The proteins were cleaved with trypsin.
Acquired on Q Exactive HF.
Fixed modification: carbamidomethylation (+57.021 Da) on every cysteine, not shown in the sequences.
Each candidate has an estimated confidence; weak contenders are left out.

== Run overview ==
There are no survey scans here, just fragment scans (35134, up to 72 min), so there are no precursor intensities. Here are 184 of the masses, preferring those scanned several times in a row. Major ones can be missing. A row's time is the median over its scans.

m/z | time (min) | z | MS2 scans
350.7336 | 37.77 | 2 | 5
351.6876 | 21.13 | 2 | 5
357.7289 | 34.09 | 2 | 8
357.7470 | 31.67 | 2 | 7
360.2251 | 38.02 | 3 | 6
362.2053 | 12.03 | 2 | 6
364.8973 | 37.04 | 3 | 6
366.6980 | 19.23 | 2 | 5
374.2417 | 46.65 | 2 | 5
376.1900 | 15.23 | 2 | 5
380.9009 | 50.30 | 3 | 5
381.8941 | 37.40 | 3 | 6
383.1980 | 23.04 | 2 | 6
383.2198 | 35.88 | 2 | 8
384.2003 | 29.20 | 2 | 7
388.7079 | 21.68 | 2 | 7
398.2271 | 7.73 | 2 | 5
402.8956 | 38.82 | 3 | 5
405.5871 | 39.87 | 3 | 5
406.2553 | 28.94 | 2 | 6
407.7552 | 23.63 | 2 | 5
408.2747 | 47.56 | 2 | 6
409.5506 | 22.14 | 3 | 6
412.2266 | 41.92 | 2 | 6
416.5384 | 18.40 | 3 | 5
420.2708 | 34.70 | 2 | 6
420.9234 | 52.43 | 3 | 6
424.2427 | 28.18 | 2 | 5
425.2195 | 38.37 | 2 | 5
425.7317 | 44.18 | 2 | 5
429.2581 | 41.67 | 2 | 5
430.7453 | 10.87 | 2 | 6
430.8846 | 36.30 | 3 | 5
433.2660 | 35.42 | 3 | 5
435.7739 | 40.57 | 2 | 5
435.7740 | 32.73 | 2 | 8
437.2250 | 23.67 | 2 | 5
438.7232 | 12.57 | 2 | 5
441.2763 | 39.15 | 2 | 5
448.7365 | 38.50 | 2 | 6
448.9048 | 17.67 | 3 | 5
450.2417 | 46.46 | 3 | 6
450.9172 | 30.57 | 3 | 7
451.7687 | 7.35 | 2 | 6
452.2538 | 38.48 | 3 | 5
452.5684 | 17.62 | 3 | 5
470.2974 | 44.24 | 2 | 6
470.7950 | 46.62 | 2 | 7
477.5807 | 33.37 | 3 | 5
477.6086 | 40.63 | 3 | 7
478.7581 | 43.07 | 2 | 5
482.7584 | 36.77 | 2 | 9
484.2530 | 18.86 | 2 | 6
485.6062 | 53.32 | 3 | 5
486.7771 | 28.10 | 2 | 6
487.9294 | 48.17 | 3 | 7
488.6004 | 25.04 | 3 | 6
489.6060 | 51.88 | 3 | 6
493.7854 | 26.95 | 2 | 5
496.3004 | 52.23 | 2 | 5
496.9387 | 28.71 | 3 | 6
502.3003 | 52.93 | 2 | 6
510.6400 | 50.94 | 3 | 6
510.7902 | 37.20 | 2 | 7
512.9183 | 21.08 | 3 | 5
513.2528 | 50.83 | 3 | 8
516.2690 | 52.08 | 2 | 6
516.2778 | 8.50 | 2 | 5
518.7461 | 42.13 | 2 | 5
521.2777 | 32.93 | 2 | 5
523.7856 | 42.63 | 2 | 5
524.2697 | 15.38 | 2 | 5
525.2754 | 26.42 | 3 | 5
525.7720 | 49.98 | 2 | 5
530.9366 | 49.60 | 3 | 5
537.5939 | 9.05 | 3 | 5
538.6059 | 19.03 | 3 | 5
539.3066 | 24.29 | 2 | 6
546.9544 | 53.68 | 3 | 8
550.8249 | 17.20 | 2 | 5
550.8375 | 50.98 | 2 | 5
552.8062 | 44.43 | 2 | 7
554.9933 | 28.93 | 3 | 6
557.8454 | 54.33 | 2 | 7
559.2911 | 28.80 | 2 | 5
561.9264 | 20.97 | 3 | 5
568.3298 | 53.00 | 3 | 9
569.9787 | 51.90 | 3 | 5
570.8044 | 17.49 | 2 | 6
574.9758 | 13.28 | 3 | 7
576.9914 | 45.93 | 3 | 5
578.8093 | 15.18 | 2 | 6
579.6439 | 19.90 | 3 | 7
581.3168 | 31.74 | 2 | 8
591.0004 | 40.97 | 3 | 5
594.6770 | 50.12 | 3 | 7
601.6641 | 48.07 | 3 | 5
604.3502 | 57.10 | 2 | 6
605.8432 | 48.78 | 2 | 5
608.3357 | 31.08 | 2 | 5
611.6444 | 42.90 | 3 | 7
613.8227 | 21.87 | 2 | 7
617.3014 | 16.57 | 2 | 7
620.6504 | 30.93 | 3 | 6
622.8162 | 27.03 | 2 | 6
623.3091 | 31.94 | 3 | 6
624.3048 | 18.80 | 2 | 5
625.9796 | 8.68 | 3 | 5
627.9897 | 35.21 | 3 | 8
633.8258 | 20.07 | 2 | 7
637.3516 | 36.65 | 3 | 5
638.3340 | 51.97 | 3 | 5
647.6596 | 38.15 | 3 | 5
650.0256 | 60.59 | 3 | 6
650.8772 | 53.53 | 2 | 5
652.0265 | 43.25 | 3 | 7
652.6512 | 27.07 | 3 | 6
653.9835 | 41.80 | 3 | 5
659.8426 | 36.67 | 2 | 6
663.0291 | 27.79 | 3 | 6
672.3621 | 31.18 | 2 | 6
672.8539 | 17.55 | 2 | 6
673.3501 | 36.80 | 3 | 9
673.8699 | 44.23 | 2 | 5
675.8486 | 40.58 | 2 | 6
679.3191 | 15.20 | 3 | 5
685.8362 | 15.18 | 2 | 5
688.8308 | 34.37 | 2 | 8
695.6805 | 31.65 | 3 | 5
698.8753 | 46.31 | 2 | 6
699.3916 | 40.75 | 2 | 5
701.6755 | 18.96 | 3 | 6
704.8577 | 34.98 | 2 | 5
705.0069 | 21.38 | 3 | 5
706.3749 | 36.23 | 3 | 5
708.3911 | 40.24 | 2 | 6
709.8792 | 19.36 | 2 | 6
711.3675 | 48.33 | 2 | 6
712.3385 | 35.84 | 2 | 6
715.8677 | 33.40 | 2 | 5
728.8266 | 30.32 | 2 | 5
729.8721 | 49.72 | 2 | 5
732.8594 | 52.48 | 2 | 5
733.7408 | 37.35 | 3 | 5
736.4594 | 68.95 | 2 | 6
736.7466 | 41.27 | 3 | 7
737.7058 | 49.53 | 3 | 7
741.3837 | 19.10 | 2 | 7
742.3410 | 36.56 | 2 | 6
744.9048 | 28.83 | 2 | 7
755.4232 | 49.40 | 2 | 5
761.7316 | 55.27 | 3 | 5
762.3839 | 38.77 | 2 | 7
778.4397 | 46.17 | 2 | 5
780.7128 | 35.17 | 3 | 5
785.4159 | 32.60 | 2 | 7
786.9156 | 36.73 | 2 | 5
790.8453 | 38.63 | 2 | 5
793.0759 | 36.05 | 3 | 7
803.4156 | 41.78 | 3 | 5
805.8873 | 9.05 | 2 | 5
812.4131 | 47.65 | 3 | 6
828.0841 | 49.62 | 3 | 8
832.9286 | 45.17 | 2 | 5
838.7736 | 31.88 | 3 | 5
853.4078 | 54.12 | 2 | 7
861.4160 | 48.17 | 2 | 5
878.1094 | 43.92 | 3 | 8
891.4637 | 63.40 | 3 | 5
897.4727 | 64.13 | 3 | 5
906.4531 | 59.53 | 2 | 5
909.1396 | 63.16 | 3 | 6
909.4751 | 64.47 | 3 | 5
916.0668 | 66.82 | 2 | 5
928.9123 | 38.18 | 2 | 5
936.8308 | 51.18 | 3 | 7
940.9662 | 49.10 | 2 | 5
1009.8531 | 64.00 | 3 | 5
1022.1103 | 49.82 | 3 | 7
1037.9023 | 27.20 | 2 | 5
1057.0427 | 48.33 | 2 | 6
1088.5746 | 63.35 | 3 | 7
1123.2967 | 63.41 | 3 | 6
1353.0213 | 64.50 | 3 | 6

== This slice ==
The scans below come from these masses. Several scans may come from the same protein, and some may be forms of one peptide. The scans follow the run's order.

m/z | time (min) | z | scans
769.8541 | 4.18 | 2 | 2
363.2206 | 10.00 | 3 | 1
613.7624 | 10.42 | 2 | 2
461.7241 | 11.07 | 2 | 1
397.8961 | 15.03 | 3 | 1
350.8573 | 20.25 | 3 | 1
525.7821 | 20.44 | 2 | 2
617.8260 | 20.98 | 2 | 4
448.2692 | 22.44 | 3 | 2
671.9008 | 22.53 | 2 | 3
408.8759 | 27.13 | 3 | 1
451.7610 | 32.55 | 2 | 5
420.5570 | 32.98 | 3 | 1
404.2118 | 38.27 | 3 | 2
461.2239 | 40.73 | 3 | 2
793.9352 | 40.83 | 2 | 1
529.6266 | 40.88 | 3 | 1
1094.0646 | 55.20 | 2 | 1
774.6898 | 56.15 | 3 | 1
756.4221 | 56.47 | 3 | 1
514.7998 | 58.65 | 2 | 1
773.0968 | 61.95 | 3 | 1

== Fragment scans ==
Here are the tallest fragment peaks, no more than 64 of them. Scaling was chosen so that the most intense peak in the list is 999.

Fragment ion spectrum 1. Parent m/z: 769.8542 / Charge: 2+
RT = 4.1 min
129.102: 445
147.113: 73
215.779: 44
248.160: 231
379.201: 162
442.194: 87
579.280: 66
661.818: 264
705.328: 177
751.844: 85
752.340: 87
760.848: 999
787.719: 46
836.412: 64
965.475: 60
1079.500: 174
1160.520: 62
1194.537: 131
Matched peaks: {"147.113": "y1 +K", "248.160": "y2 +T", "379.201": "y3 +M", "579.280": "y5 +AE", "836.412": "y7 +EK", "965.475": "y8 +E", "1079.500": "y9 +N", "1194.537": "y10 +D", "661.818": "y11++ +K", "705.328": "y12++ +S", "1160.520": "b10", "129.102": "y1-H2O", "442.194": "b4-H2O", "760.848": "parent-H2O++"}
Putative peptide: ESKDNEEKAEMTK [near certain]

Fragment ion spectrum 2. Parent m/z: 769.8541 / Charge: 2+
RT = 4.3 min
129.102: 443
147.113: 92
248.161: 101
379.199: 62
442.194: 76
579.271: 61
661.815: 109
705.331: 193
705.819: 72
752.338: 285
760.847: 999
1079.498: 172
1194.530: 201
Same precursor as scan 1 and at about the same time. Shared peaks include that scan's y1, y2, y3, y5, y9, y10, y11++ and y12++.
Matched peaks: {"147.113": "y1 +K", "248.161": "y2 +T", "379.199": "y3 +M", "579.271": "y5 +AE", "1079.498": "y9", "1194.530": "y10 +D", "661.815": "y11++ +K", "705.331": "y12++ +S", "129.102": "y1-H2O", "442.194": "b4-H2O", "760.847": "parent-H2O++"}
Putative peptide: ESKDNEEKAEMTK [near certain]

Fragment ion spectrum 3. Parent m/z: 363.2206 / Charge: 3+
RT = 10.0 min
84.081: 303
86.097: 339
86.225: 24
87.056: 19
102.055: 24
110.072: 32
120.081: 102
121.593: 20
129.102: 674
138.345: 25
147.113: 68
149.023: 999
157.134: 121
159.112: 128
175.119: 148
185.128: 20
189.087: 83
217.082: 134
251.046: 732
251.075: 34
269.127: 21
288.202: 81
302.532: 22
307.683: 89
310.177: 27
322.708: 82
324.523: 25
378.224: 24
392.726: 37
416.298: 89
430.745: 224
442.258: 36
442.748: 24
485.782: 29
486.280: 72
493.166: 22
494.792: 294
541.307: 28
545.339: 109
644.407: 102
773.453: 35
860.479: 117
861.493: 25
Matched peaks: {"175.119": "y1 +R", "288.202": "y2 +L", "416.298": "y3 +K", "545.339": "y4 +E", "644.407": "y5 +V", "322.708": "y5++", "773.453": "y6 +E", "860.479": "y7 +S", "430.745": "y7++", "494.792": "y8++ +K", "378.224": "y6-H2O++", "485.782": "y8-H2O++", "486.280": "y8-NH3++", "84.081": "imm. K-NH3", "86.097": "imm. L/I", "102.055": "imm. E"}
Putative peptide: VKSEVEKLR [near certain]

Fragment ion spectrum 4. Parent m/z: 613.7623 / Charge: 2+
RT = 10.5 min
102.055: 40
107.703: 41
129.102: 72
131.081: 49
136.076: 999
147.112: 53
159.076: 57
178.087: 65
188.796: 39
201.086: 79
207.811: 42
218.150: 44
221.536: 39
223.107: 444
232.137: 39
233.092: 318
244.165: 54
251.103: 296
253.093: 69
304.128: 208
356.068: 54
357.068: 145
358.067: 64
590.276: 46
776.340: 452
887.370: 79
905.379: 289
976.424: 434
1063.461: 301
Matched peaks: {"147.112": "y1 +K", "218.150": "y2 +A", "590.276": "y5 +NED(+14.02)", "776.340": "y7 +GE", "905.379": "y8 +E", "976.424": "y9 +A", "1063.461": "y10 +S", "251.103": "b2 +YS", "129.102": "y1-H2O", "887.370": "y8-H2O", "233.092": "b2-H2O", "304.128": "b3-H2O", "223.107": "a2", "131.081": "internal SA-CO", "159.076": "internal SA", "201.086": "internal AE", "102.055": "imm. E", "136.076": "imm. Y"}
Putative peptide: YSAEGENED(+14.02)AK [toss-up]; else YSAEGENE(+14.02)DAK [long shot]

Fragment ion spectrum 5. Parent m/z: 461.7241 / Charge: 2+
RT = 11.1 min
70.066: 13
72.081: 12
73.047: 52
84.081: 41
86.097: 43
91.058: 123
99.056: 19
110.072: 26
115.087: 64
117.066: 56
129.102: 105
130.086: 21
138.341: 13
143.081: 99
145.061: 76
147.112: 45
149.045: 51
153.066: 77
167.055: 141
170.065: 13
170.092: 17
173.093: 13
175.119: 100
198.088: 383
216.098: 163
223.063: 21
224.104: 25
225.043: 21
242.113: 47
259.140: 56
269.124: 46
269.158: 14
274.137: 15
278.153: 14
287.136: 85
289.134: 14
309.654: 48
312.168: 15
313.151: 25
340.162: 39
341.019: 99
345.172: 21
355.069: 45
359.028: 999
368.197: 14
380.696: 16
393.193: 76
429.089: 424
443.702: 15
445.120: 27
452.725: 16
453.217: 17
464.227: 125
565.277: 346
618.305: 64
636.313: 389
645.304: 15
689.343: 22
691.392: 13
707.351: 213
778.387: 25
Matched peaks: {"175.119": "y1 +R", "393.193": "y3 +SM", "464.227": "y4 +A", "565.277": "y5 +T", "636.313": "y6 +A", "707.351": "y7 +A", "778.387": "y8 +A", "145.061": "b2 +GS", "216.098": "b3 +A", "287.136": "b4 +A", "289.134": "y2-NH3", "274.137": "y5-H2O++", "618.305": "y6-H2O", "309.654": "y6-H2O++", "689.343": "y7-H2O", "345.172": "y7-H2O++", "380.696": "y8-H2O++", "198.088": "b3-H2O", "269.124": "b4-H2O", "340.162": "b5-H2O", "117.066": "a2", "259.140": "a4", "115.087": "internal AA-CO", "143.081": "internal AA", "173.093": "internal AT"}
Putative peptide: GSAAATASMR [near certain]

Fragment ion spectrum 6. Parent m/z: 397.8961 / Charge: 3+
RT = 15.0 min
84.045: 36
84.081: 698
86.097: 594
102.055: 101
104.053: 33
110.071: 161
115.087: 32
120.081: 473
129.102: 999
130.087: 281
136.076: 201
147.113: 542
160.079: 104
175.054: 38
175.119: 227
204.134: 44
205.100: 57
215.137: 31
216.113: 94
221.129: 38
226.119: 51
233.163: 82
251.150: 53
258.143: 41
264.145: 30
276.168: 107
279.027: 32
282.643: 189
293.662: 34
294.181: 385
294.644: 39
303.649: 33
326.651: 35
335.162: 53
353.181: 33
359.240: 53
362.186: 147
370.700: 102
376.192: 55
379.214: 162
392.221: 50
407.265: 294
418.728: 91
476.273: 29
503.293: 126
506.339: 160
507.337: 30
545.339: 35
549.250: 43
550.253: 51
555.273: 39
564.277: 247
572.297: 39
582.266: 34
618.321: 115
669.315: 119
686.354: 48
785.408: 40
Matched peaks: {"147.113": "y1 +K", "294.181": "y2 +F", "407.265": "y3 +L", "204.134": "y3++", "506.339": "y4 +V", "129.102": "b2++ +KK", "258.143": "b4++ +EE", "572.297": "b5 +G", "686.354": "b6 +N", "785.408": "b7 +V", "130.087": "y1-NH3", "555.273": "b5-NH3", "669.315": "b6-NH3", "335.162": "b6-NH3++", "392.221": "parent-NH3+++", "84.045": "imm. E-H2O", "84.081": "imm. K-NH3", "86.097": "imm. L/I", "102.055": "imm. E", "120.081": "imm. F"}
Putative peptide: KKEEGNVLFK [near certain]

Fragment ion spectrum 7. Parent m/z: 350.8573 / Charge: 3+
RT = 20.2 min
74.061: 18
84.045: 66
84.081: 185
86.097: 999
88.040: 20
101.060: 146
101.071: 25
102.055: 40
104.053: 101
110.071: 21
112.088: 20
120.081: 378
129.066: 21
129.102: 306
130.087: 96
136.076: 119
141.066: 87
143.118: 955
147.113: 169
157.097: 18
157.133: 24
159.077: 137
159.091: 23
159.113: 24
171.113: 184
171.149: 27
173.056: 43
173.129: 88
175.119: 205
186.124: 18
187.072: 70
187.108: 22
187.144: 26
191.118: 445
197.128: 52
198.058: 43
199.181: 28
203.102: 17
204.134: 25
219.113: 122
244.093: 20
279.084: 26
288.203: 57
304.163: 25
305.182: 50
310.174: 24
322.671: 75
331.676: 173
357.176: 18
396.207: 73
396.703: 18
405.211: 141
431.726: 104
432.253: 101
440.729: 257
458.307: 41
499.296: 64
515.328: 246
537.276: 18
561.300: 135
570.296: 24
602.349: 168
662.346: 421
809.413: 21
Matched peaks: {"175.119": "y1 +R", "304.163": "y2 +E", "432.253": "y3 +K", "561.300": "y4 +E", "662.346": "y5 +T", "331.676": "y5++", "809.413": "y6 +F", "405.211": "y6++", "440.729": "y7++ +A", "171.113": "b2 +GL", "322.671": "y5-H2O++", "396.207": "y6-H2O++", "396.703": "y6-NH3++", "431.726": "y7-H2O++", "143.118": "a2", "191.118": "internal AF-CO", "219.113": "internal AF", "74.061": "imm. T", "84.045": "imm. E-H2O", "84.081": "imm. K-NH3", "86.097": "imm. L/I", "102.055": "imm. E", "112.088": "imm. R-NH3", "120.081": "imm. F"}
Putative peptide: GLAFTEKER [near certain]

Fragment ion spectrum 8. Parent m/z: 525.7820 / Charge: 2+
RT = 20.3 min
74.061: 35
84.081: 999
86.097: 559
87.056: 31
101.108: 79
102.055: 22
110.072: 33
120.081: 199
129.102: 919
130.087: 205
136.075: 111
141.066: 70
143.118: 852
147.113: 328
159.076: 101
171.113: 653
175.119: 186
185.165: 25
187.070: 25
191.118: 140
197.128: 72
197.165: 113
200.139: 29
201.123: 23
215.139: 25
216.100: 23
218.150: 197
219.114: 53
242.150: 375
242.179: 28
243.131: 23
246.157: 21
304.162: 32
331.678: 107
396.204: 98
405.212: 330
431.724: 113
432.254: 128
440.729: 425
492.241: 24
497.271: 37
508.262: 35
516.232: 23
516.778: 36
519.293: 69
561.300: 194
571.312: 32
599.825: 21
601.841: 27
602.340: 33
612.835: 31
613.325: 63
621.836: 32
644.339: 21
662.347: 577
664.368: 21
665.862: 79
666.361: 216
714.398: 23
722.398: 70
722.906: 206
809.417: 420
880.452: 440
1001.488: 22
Same neutral mass as scan 7, in a different charge state and at about the same time. The peaks in common include that scan's y2, y3, y4, y5, y5++, y6, y6++ and y7++.
Matched peaks: {"175.119": "y1 +R", "304.162": "y2 +E", "432.254": "y3 +K", "561.300": "y4 +E", "662.347": "y5 +T", "331.678": "y5++", "809.417": "y6 +F", "405.212": "y6++", "880.452": "y7 +A", "440.729": "y7++", "497.271": "y8++ +L", "171.113": "b2 +GL", "242.150": "b3 +A", "644.339": "y5-H2O", "396.204": "y6-H2O++", "431.724": "y7-H2O++", "143.118": "a2", "516.778": "parent-H2O++", "191.118": "internal AF-CO", "219.114": "internal AF", "74.061": "imm. T", "84.081": "imm. K-NH3", "86.097": "imm. L/I", "101.108": "imm. K", "102.055": "imm. E", "120.081": "imm. F"}
Putative peptide: GLAFTEKER [near certain]

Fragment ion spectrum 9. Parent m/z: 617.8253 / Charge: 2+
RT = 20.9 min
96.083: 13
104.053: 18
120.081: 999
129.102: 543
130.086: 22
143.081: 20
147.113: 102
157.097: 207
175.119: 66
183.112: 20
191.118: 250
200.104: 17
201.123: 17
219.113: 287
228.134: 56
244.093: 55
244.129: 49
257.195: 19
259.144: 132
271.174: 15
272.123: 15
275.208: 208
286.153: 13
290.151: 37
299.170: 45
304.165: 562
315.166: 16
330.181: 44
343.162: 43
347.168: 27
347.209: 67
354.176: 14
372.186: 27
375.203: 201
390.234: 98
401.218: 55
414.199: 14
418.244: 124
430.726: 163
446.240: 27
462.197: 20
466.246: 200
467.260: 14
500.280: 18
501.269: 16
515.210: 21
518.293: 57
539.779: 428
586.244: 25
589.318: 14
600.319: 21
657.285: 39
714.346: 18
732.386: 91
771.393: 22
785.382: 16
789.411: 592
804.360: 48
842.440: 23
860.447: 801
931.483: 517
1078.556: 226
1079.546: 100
Matched peaks: {"147.113": "y1 +K", "275.208": "y2 +K", "390.234": "y3 +D", "518.293": "y4 +Q", "732.386": "y6 +DV", "789.411": "y7 +G", "860.447": "y8 +A", "430.726": "y8++", "931.483": "y9 +A", "466.246": "y9++", "1078.556": "y10 +F", "539.779": "y10++", "589.318": "y11++ +V", "157.097": "b2 +GV", "304.165": "b3 +F", "375.203": "b4 +A", "446.240": "b5 +A", "130.086": "y1-NH3", "257.195": "y2-H2O", "500.280": "y4-H2O", "501.269": "y4-NH3", "771.393": "y7-H2O", "842.440": "y8-H2O", "286.153": "b3-H2O", "129.102": "a2", "347.209": "a4", "418.244": "a5", "143.081": "internal AA", "191.118": "internal FA-CO", "200.104": "internal AAG", "219.113": "internal FA", "228.134": "internal VQ", "244.093": "internal QD", "244.129": "internal DK", "272.123": "internal GDV", "290.151": "internal FAA", "343.162": "internal DVQ", "347.168": "internal FAAG", "372.186": "internal QDK", "120.081": "imm. F"}
Putative peptide: GVFAAGDVQDKK [near certain]

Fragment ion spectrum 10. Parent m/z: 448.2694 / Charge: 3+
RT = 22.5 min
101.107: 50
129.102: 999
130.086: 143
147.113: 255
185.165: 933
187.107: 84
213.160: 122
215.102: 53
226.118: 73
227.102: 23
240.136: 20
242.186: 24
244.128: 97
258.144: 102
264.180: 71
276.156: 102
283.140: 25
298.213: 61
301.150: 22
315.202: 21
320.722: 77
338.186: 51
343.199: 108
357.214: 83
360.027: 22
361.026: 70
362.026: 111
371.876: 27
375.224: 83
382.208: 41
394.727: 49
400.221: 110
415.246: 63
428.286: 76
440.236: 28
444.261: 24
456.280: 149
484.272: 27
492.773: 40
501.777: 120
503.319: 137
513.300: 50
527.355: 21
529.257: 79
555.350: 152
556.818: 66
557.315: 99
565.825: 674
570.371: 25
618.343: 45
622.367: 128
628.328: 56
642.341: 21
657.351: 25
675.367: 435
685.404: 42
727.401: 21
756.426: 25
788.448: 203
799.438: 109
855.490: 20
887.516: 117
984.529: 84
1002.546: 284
Matched peaks: {"147.113": "y1 +K", "276.156": "y2 +E", "375.224": "y3 +V", "503.319": "y4 +K", "618.343": "y5 +D", "675.367": "y6 +G", "338.186": "y6++", "788.448": "y7 +L", "394.727": "y7++", "887.516": "y8 +V", "444.261": "y8++", "1002.546": "y9 +D", "501.777": "y9++", "565.825": "y10++ +K", "622.367": "y11++ +I", "415.246": "y11+++", "213.160": "b2 +VI", "456.280": "b4 +KD", "555.350": "b5 +V", "129.102": "y1-H2O", "130.086": "y1-NH3", "258.144": "y2-H2O", "357.214": "y3-H2O", "657.351": "y6-H2O", "984.529": "y9-H2O", "492.773": "y9-H2O++", "556.818": "y10-H2O++", "557.315": "y10-NH3++", "185.165": "a2", "428.286": "a4", "527.355": "a5", "187.107": "internal DV-CO", "215.102": "internal DV", "242.186": "internal IK", "244.128": "internal KD", "301.150": "internal GDK", "343.199": "internal KDV", "400.221": "internal GDKV", "101.107": "imm. K"}
Putative peptide: VIKDVLGDKVEK [near certain]

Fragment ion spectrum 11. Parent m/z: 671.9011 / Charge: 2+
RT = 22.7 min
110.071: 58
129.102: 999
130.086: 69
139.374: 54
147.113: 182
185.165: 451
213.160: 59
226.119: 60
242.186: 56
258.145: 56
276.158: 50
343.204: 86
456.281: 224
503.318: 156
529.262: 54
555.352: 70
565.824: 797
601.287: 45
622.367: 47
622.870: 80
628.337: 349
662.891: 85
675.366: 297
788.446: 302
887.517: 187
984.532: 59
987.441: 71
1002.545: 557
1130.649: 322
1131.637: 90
Same neutral mass as scan 10, in a different charge state and at about the same time. The peaks in common include scan 10's y2, y4, y6, y7, y8, y9, y10++ and y11++.
Matched peaks: {"147.113": "y1 +K", "276.158": "y2 +E", "503.318": "y4 +KV", "675.366": "y6 +GD", "788.446": "y7 +L", "887.517": "y8 +V", "1002.545": "y9 +D", "1130.649": "y10 +K", "565.824": "y10++", "622.367": "y11++ +I", "213.160": "b2 +VI", "456.281": "b4 +KD", "555.352": "b5 +V", "129.102": "y1-H2O", "130.086": "y1-NH3", "258.145": "y2-H2O", "984.532": "y9-H2O", "185.165": "a2", "662.891": "parent-H2O++", "242.186": "internal IK"}
Putative peptide: VIKDVLGDKVEK [near certain]

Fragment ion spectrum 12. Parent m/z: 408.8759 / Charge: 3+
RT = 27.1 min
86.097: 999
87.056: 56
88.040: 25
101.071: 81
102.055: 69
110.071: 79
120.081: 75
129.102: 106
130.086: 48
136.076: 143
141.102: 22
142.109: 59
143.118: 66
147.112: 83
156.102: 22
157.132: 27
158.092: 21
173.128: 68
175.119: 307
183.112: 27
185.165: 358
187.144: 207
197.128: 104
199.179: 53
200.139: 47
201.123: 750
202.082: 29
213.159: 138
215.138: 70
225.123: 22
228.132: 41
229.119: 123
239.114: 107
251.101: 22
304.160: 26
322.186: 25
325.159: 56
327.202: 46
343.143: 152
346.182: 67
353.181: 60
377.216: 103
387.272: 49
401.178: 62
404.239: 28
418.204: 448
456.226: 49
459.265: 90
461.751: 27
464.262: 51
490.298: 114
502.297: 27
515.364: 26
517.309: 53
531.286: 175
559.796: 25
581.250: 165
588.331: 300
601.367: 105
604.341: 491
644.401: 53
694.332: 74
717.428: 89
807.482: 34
Matched peaks: {"175.119": "y1 +R", "304.160": "y2 +E", "418.204": "y3 +N", "531.286": "y4 +L", "239.114": "b2 +TH", "581.250": "b5 +PMN", "694.332": "b6 +L", "158.092": "y1-NH3", "401.178": "y3-NH3", "343.143": "internal PMN", "456.226": "internal PMNL", "86.097": "imm. L/I", "87.056": "imm. N", "102.055": "imm. E", "110.071": "imm. H"}
Putative peptide: THPMNLLNER [near certain]

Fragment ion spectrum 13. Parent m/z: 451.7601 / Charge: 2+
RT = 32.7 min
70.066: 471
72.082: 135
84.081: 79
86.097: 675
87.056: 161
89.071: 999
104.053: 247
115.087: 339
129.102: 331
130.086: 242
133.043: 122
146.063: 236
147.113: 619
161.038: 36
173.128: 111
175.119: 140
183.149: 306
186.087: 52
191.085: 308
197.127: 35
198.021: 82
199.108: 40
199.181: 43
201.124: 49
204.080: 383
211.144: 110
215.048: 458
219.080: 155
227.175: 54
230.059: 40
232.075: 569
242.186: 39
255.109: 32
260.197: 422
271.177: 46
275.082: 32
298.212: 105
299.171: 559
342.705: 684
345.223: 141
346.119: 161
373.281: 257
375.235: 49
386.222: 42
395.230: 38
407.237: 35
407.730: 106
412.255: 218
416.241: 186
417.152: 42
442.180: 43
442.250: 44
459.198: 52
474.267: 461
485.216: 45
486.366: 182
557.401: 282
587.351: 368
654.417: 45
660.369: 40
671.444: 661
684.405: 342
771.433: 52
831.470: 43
Matched peaks: {"147.113": "y1 +K", "260.197": "y2 +L", "373.281": "y3 +L", "486.366": "y4 +L", "557.401": "y5 +A", "671.444": "y6 +N", "831.470": "y7 +C", "416.241": "y7++", "232.075": "b2 +AC", "346.119": "b3 +N", "417.152": "b4 +A", "129.102": "y1-H2O", "130.086": "y1-NH3", "242.186": "y2-H2O", "654.417": "y6-NH3", "407.730": "y7-NH3++", "204.080": "a2", "298.212": "internal ALL", "299.171": "internal NAL", "412.255": "internal NALL", "459.198": "internal CNAL", "84.081": "imm. K-NH3", "86.097": "imm. L/I", "87.056": "imm. N", "133.043": "imm. C(cam)"}
Putative peptide: ACNALLLK [near certain]

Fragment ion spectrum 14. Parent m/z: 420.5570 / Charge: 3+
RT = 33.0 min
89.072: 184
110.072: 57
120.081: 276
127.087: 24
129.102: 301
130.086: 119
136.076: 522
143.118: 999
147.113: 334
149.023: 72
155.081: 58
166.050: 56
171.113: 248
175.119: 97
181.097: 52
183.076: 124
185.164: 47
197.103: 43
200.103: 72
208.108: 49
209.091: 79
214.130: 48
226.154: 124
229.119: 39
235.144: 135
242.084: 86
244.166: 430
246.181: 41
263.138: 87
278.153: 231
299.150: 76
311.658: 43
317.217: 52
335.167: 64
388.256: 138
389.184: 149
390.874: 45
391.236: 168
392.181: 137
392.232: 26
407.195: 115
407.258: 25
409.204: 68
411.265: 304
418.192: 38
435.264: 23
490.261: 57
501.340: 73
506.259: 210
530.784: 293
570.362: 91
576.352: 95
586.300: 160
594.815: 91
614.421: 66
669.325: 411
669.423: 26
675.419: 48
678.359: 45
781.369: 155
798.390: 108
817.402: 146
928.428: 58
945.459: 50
Matched peaks: {"147.113": "y1 +K", "244.166": "y2 +P", "391.236": "y3 +F", "506.259": "y4 +D", "530.784": "y9++", "594.815": "y10++ +Q", "200.103": "b2 +AQ", "129.102": "y1-H2O", "130.086": "y1-NH3", "226.154": "y2-H2O", "586.300": "y10-NH3++", "183.076": "b2-NH3", "120.081": "imm. F"}
Putative peptide: AQGRPMIDFPK [near certain]

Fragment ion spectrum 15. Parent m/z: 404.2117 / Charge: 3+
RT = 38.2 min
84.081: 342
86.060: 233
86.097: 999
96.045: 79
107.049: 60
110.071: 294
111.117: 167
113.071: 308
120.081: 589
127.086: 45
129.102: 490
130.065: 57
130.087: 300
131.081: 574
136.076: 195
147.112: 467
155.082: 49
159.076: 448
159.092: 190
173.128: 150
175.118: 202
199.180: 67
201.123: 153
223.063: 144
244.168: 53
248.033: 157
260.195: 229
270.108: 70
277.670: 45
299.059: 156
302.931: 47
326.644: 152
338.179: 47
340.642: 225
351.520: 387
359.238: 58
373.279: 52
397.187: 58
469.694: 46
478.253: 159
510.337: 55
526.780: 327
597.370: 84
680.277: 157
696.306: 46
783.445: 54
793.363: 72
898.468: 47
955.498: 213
Matched peaks: {"147.112": "y1 +K", "260.195": "y2 +I", "373.279": "y3 +I", "510.337": "y4 +H", "597.370": "y5 +S", "783.445": "y6 +W", "898.468": "y7 +D", "955.498": "y8 +G", "478.253": "y8++", "526.780": "y9++ +P", "351.520": "y9+++", "159.076": "b2 +GT", "129.102": "y1-H2O", "130.087": "y1-NH3", "131.081": "a2", "127.086": "internal PG-CO", "155.082": "internal PG", "270.108": "internal PGD", "338.179": "internal SHI", "680.277": "internal PGDWSH", "84.081": "imm. K-NH3", "86.097": "imm. L/I", "110.071": "imm. H", "159.092": "imm. W"}
Putative peptide: GTPGDWSHIIK [near certain]

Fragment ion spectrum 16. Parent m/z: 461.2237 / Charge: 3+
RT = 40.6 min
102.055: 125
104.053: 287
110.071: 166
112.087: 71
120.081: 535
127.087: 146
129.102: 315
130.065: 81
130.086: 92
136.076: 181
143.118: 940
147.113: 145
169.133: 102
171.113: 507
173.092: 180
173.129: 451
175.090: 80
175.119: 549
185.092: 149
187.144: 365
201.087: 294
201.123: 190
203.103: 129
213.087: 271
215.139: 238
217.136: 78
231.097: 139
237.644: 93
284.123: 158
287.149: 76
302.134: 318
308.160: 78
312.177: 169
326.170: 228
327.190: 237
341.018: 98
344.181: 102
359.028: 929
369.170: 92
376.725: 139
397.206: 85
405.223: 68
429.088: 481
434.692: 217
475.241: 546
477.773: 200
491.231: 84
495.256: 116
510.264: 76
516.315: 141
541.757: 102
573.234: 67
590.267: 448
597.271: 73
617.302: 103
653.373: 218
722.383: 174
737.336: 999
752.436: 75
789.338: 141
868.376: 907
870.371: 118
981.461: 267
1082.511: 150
Matched peaks: {"175.119": "y1 +R", "312.177": "y2 +H", "475.241": "y3 +Y", "590.267": "y4 +D", "737.336": "y5 +F", "369.170": "y5++", "868.376": "y6 +M", "434.692": "y6++", "981.461": "y7 +L", "491.231": "y7++", "1082.511": "y8 +T", "541.757": "y8++", "171.113": "b2 +VA", "597.271": "y9-H2O++", "143.118": "a2", "173.092": "internal AE-CO", "187.144": "internal TL-CO", "201.087": "internal AE", "203.103": "internal ET-CO", "213.087": "internal ET-H2O", "215.139": "internal TL", "231.097": "internal ET", "284.123": "internal AET-H2O", "302.134": "internal AET", "326.170": "internal ETL-H2O", "344.181": "internal ETL", "102.055": "imm. E", "104.053": "imm. M", "110.071": "imm. H", "112.087": "imm. R-NH3", "120.081": "imm. F", "136.076": "imm. Y"}
Putative peptide: VAETLMFDYHR [near certain]

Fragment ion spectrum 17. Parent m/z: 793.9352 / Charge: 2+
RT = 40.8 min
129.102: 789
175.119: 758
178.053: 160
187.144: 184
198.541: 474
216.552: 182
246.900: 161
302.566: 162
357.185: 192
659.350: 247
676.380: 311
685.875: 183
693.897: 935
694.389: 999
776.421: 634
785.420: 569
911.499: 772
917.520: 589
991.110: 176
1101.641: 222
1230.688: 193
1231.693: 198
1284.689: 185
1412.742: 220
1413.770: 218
Matched peaks: {"175.119": "y1 +R", "676.380": "y5", "917.520": "y8 +GAL", "1101.641": "y10 +AL", "1230.688": "y11 +E", "693.897": "y12++ +R", "357.185": "b3 +AER", "911.499": "b9", "1284.689": "b12 +PLY", "1412.742": "b13 +Q", "659.350": "y5-NH3", "785.420": "parent-NH3++", "1231.693": "y11 isotope"}
Putative peptide: AEREALGALPLYQR [near certain]

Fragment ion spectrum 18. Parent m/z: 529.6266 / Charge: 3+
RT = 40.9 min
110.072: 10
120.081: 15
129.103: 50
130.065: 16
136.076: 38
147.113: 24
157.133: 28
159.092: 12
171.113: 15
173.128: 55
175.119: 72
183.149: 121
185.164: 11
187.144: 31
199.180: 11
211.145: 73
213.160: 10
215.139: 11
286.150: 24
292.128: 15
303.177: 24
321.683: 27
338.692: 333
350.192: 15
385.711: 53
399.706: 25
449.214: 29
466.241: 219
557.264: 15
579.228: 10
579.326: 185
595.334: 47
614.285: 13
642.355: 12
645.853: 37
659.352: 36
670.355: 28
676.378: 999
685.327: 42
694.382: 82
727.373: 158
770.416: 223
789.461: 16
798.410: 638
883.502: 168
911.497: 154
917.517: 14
The same neutral mass as scan 17, in a different charge state and at about the same time. Recurring here: that scan's b9, y1, y5 and y8.
Matched peaks: {"175.119": "y1 +R", "303.177": "y2 +Q", "466.241": "y3 +Y", "579.326": "y4 +L", "676.378": "y5 +P", "338.692": "y5++", "789.461": "y6 +L", "917.517": "y8 +GA", "557.264": "b5", "670.355": "b6 +L", "727.373": "b7 +G", "798.410": "b8 +A", "399.706": "b8++", "911.497": "b9 +L", "286.150": "y2-NH3", "449.214": "y3-NH3", "659.352": "y5-NH3", "642.355": "a6", "770.416": "a8", "883.502": "a9", "171.113": "internal LG", "183.149": "internal LP-CO", "211.145": "internal LP", "292.128": "internal YQ", "136.076": "imm. Y"}
Putative peptide: AEREALGALPLYQR [near certain]

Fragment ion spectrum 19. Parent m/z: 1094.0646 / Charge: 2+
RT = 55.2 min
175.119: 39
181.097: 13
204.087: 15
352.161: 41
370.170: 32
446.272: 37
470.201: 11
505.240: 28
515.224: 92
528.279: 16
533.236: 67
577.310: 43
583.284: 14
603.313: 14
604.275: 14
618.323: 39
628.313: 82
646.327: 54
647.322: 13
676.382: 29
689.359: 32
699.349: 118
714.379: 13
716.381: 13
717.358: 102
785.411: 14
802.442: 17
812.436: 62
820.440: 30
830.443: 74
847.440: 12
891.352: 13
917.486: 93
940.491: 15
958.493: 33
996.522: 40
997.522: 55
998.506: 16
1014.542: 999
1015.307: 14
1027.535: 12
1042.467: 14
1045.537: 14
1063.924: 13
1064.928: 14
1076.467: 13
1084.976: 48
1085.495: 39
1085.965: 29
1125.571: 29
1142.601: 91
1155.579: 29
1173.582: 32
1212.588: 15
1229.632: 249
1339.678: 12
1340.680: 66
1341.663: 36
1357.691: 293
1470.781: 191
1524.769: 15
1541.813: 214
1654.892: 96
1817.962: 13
Matched peaks: {"446.272": "y4", "577.310": "y5 +M", "676.382": "y6 +V", "820.440": "y8 +GS", "917.486": "y9 +P", "1014.542": "y10 +P", "1142.601": "y11 +Q", "1229.632": "y12 +S", "1357.691": "y13 +Q", "1470.781": "y14 +I", "1541.813": "y15 +A", "1654.892": "y16 +L", "1817.962": "y17 +Y", "370.170": "b5", "533.236": "b6 +Y", "646.327": "b7 +L", "717.358": "b8 +A", "830.443": "b9 +I", "958.493": "b10 +Q", "1045.537": "b11 +S", "1173.582": "b12 +Q", "996.522": "y10-H2O", "997.522": "y10-NH3", "1125.571": "y11-NH3", "1212.588": "y12-NH3", "1339.678": "y13-H2O", "1340.680": "y13-NH3", "1524.769": "y15-NH3", "352.161": "b5-H2O", "515.224": "b6-H2O", "628.313": "b7-H2O", "699.349": "b8-H2O", "812.436": "b9-H2O", "940.491": "b10-H2O", "1027.535": "b11-H2O", "1155.579": "b12-H2O", "505.240": "a6", "618.323": "a7", "689.359": "a8", "802.442": "a9"}
Putative peptide: GGGPTYLAIQSQPPGSVMGSLR(+14.02) [toss-up]

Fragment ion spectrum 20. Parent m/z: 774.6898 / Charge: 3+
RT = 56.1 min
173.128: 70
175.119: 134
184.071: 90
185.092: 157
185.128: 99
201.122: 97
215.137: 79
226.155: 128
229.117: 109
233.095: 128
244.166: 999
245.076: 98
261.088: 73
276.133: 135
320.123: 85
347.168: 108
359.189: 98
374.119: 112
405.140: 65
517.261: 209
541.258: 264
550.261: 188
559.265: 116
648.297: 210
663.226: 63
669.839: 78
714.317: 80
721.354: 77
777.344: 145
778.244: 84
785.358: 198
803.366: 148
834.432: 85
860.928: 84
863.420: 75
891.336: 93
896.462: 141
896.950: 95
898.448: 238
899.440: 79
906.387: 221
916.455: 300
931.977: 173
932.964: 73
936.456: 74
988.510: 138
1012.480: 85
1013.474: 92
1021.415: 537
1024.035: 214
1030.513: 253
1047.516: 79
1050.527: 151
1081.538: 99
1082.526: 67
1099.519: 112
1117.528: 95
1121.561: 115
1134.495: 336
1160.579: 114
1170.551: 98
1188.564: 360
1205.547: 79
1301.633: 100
Matched peaks: {"244.166": "y2 +PK", "359.189": "y3 +D", "517.261": "y5 +SA", "648.297": "y6 +M", "777.344": "y7 +E", "906.387": "y8 +E", "1021.415": "y9 +D", "1134.495": "y10 +I", "1205.547": "y11 +A", "261.088": "b2 +EM", "803.366": "b7", "916.455": "b8 +L", "1030.513": "b9 +N", "1117.528": "b10 +S", "559.265": "b10++", "1188.564": "b11 +A", "1301.633": "b12 +I", "226.155": "y2-H2O", "714.317": "b6-H2O", "785.358": "b7-H2O", "898.448": "b8-H2O", "899.440": "b8-NH3", "1012.480": "b9-H2O", "1013.474": "b9-NH3", "1099.519": "b10-H2O", "550.261": "b10-H2O++", "1170.551": "b11-H2O", "233.095": "a2", "173.128": "internal TV-CO", "185.128": "internal AL", "201.122": "internal TV", "229.117": "internal ID", "245.076": "internal DE", "374.119": "internal DEE", "405.140": "internal MSAD"}
Putative peptide: EMTVRDALNSAIDEEMSADPK [near certain]

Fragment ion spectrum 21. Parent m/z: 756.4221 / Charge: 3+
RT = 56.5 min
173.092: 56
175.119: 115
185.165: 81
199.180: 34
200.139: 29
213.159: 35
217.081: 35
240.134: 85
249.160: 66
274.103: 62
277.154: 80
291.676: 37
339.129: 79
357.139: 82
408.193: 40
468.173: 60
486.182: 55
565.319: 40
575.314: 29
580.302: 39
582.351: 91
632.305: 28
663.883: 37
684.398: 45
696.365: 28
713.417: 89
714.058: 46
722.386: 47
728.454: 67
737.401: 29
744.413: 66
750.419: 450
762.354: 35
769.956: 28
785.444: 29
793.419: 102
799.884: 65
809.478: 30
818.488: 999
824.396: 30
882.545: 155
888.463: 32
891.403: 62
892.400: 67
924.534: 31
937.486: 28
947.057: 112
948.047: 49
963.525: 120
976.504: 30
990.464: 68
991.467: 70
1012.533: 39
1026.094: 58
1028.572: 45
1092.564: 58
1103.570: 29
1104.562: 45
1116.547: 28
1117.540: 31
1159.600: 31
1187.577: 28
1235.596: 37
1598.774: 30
Matched peaks: {"175.119": "y1 +R", "582.351": "y5", "291.676": "y5++", "924.534": "y9", "663.883": "y13++", "713.417": "y14++ +V", "565.319": "y5-NH3", "737.401": "y7-NH3"}
Putative peptide: ENGTDKPVVAFIAGLTAPPGRR via the M+1 peak [toss-up]; else EN(+0.98)GTDKPVVAFIAGLTAPPGRR [long shot]

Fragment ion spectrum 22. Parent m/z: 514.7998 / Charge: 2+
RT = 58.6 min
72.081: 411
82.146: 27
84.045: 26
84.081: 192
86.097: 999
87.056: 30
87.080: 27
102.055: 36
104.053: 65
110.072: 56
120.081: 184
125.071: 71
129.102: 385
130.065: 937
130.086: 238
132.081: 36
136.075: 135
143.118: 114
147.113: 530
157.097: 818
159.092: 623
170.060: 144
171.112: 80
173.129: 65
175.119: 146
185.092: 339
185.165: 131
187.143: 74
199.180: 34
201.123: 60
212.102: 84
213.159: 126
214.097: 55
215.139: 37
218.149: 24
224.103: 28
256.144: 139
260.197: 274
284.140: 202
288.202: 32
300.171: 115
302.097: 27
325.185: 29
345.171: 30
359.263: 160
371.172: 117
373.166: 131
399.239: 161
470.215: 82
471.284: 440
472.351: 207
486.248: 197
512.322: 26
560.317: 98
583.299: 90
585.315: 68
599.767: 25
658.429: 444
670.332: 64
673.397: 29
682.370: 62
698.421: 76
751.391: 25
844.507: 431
Matched peaks: {"147.113": "y1 +K", "260.197": "y2 +I", "359.263": "y3 +V", "472.351": "y4 +L", "658.429": "y5 +W", "844.507": "y6 +W", "471.284": "y7++ +P", "185.092": "b2 +SP", "371.172": "b3 +W", "670.332": "b5 +WL", "129.102": "y1-H2O", "130.086": "y1-NH3", "751.391": "b6-H2O", "157.097": "a2", "185.165": "internal LV-CO", "213.159": "internal LV", "256.144": "internal PW-CO", "284.140": "internal PW", "300.171": "internal WL", "345.171": "internal WW-CO", "373.166": "internal WW", "399.239": "internal WLV", "470.215": "internal PWW", "486.248": "internal WWL", "512.322": "internal WLVI", "583.299": "internal PWWL", "585.315": "internal WWLV", "682.370": "internal PWWLV", "72.081": "imm. V", "84.081": "imm. K-NH3", "86.097": "imm. L/I", "159.092": "imm. W"}
Putative peptide: SPWWLVIK [near certain]

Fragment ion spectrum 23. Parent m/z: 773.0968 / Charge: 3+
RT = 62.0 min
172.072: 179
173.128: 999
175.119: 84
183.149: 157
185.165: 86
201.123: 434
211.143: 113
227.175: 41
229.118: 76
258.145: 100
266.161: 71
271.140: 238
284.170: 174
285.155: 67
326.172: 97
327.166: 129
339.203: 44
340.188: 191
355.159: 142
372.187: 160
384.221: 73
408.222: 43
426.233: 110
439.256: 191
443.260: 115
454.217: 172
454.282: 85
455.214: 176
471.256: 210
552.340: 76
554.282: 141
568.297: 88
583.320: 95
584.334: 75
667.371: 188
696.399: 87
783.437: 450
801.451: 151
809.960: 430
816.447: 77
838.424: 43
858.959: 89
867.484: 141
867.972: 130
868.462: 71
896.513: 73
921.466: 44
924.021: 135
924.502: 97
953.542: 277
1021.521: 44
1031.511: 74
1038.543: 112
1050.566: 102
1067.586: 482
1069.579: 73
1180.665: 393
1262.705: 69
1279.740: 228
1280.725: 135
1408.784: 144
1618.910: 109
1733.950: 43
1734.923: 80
Matched peaks: {"284.170": "y2 +HK", "454.282": "y4 +GL", "583.320": "y5 +E", "696.399": "y6 +L", "896.513": "y8 +VT", "953.542": "y9 +G", "1067.586": "y10 +N", "1180.665": "y11 +I", "1279.740": "y12 +V", "1408.784": "y13 +E", "1618.910": "y15 +PL", "809.960": "y15++", "1733.950": "y16 +D", "867.484": "y16++", "924.021": "y17++ +I", "201.123": "b2 +SL", "258.145": "b3 +G", "372.187": "b4 +N", "471.256": "b5 +V", "584.334": "b6 +I", "1038.543": "b10", "266.161": "y2-H2O", "340.188": "y6-NH3++", "1050.566": "y10-NH3", "1262.705": "y12-NH3", "801.451": "y15-NH3++", "858.959": "y16-NH3++", "355.159": "b4-NH3", "1021.521": "b10-NH3", "173.128": "a2", "443.260": "a5", "172.072": "internal GN", "183.149": "internal PL-CO", "211.143": "internal PL", "229.118": "internal ID", "271.140": "internal GNV", "285.155": "internal LGN", "326.172": "internal IDP", "384.221": "internal LGNV", "439.256": "internal IDPL", "455.214": "internal DPLE", "552.340": "internal PLEVI"}
Putative peptide: SLGNVIDPLEVINGVTLEGLHK [near certain]

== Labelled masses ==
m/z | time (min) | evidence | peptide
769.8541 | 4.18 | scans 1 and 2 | ESKDNEEKAEMTK
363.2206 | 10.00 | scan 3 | VKSEVEKLR
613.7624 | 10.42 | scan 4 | YSAEGENED(+14.02)AK (site uncertain)
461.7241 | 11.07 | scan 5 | GSAAATASMR
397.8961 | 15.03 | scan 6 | KKEEGNVLFK
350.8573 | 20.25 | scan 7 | GLAFTEKER
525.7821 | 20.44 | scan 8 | GLAFTEKER
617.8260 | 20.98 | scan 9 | GVFAAGDVQDKK
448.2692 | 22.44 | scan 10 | VIKDVLGDKVEK
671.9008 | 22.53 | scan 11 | VIKDVLGDKVEK
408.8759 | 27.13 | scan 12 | THPMNLLNER
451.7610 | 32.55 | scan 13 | ACNALLLK
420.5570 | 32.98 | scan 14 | AQGRPMIDFPK
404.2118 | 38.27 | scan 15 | GTPGDWSHIIK
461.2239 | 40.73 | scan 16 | VAETLMFDYHR
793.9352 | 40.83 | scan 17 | AEREALGALPLYQR
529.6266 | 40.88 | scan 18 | AEREALGALPLYQR
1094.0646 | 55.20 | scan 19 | GGGPTYLAIQSQPPGSVMGSLR(+14.02) (only a guess)
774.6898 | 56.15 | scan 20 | EMTVRDALNSAIDEEMSADPK
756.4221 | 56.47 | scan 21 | ENGTDKPVVAFIAGLTAPPGRR via the M+1 peak (uncertain)
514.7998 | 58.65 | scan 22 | SPWWLVIK
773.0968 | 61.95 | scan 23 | SLGNVIDPLEVINGVTLEGLHK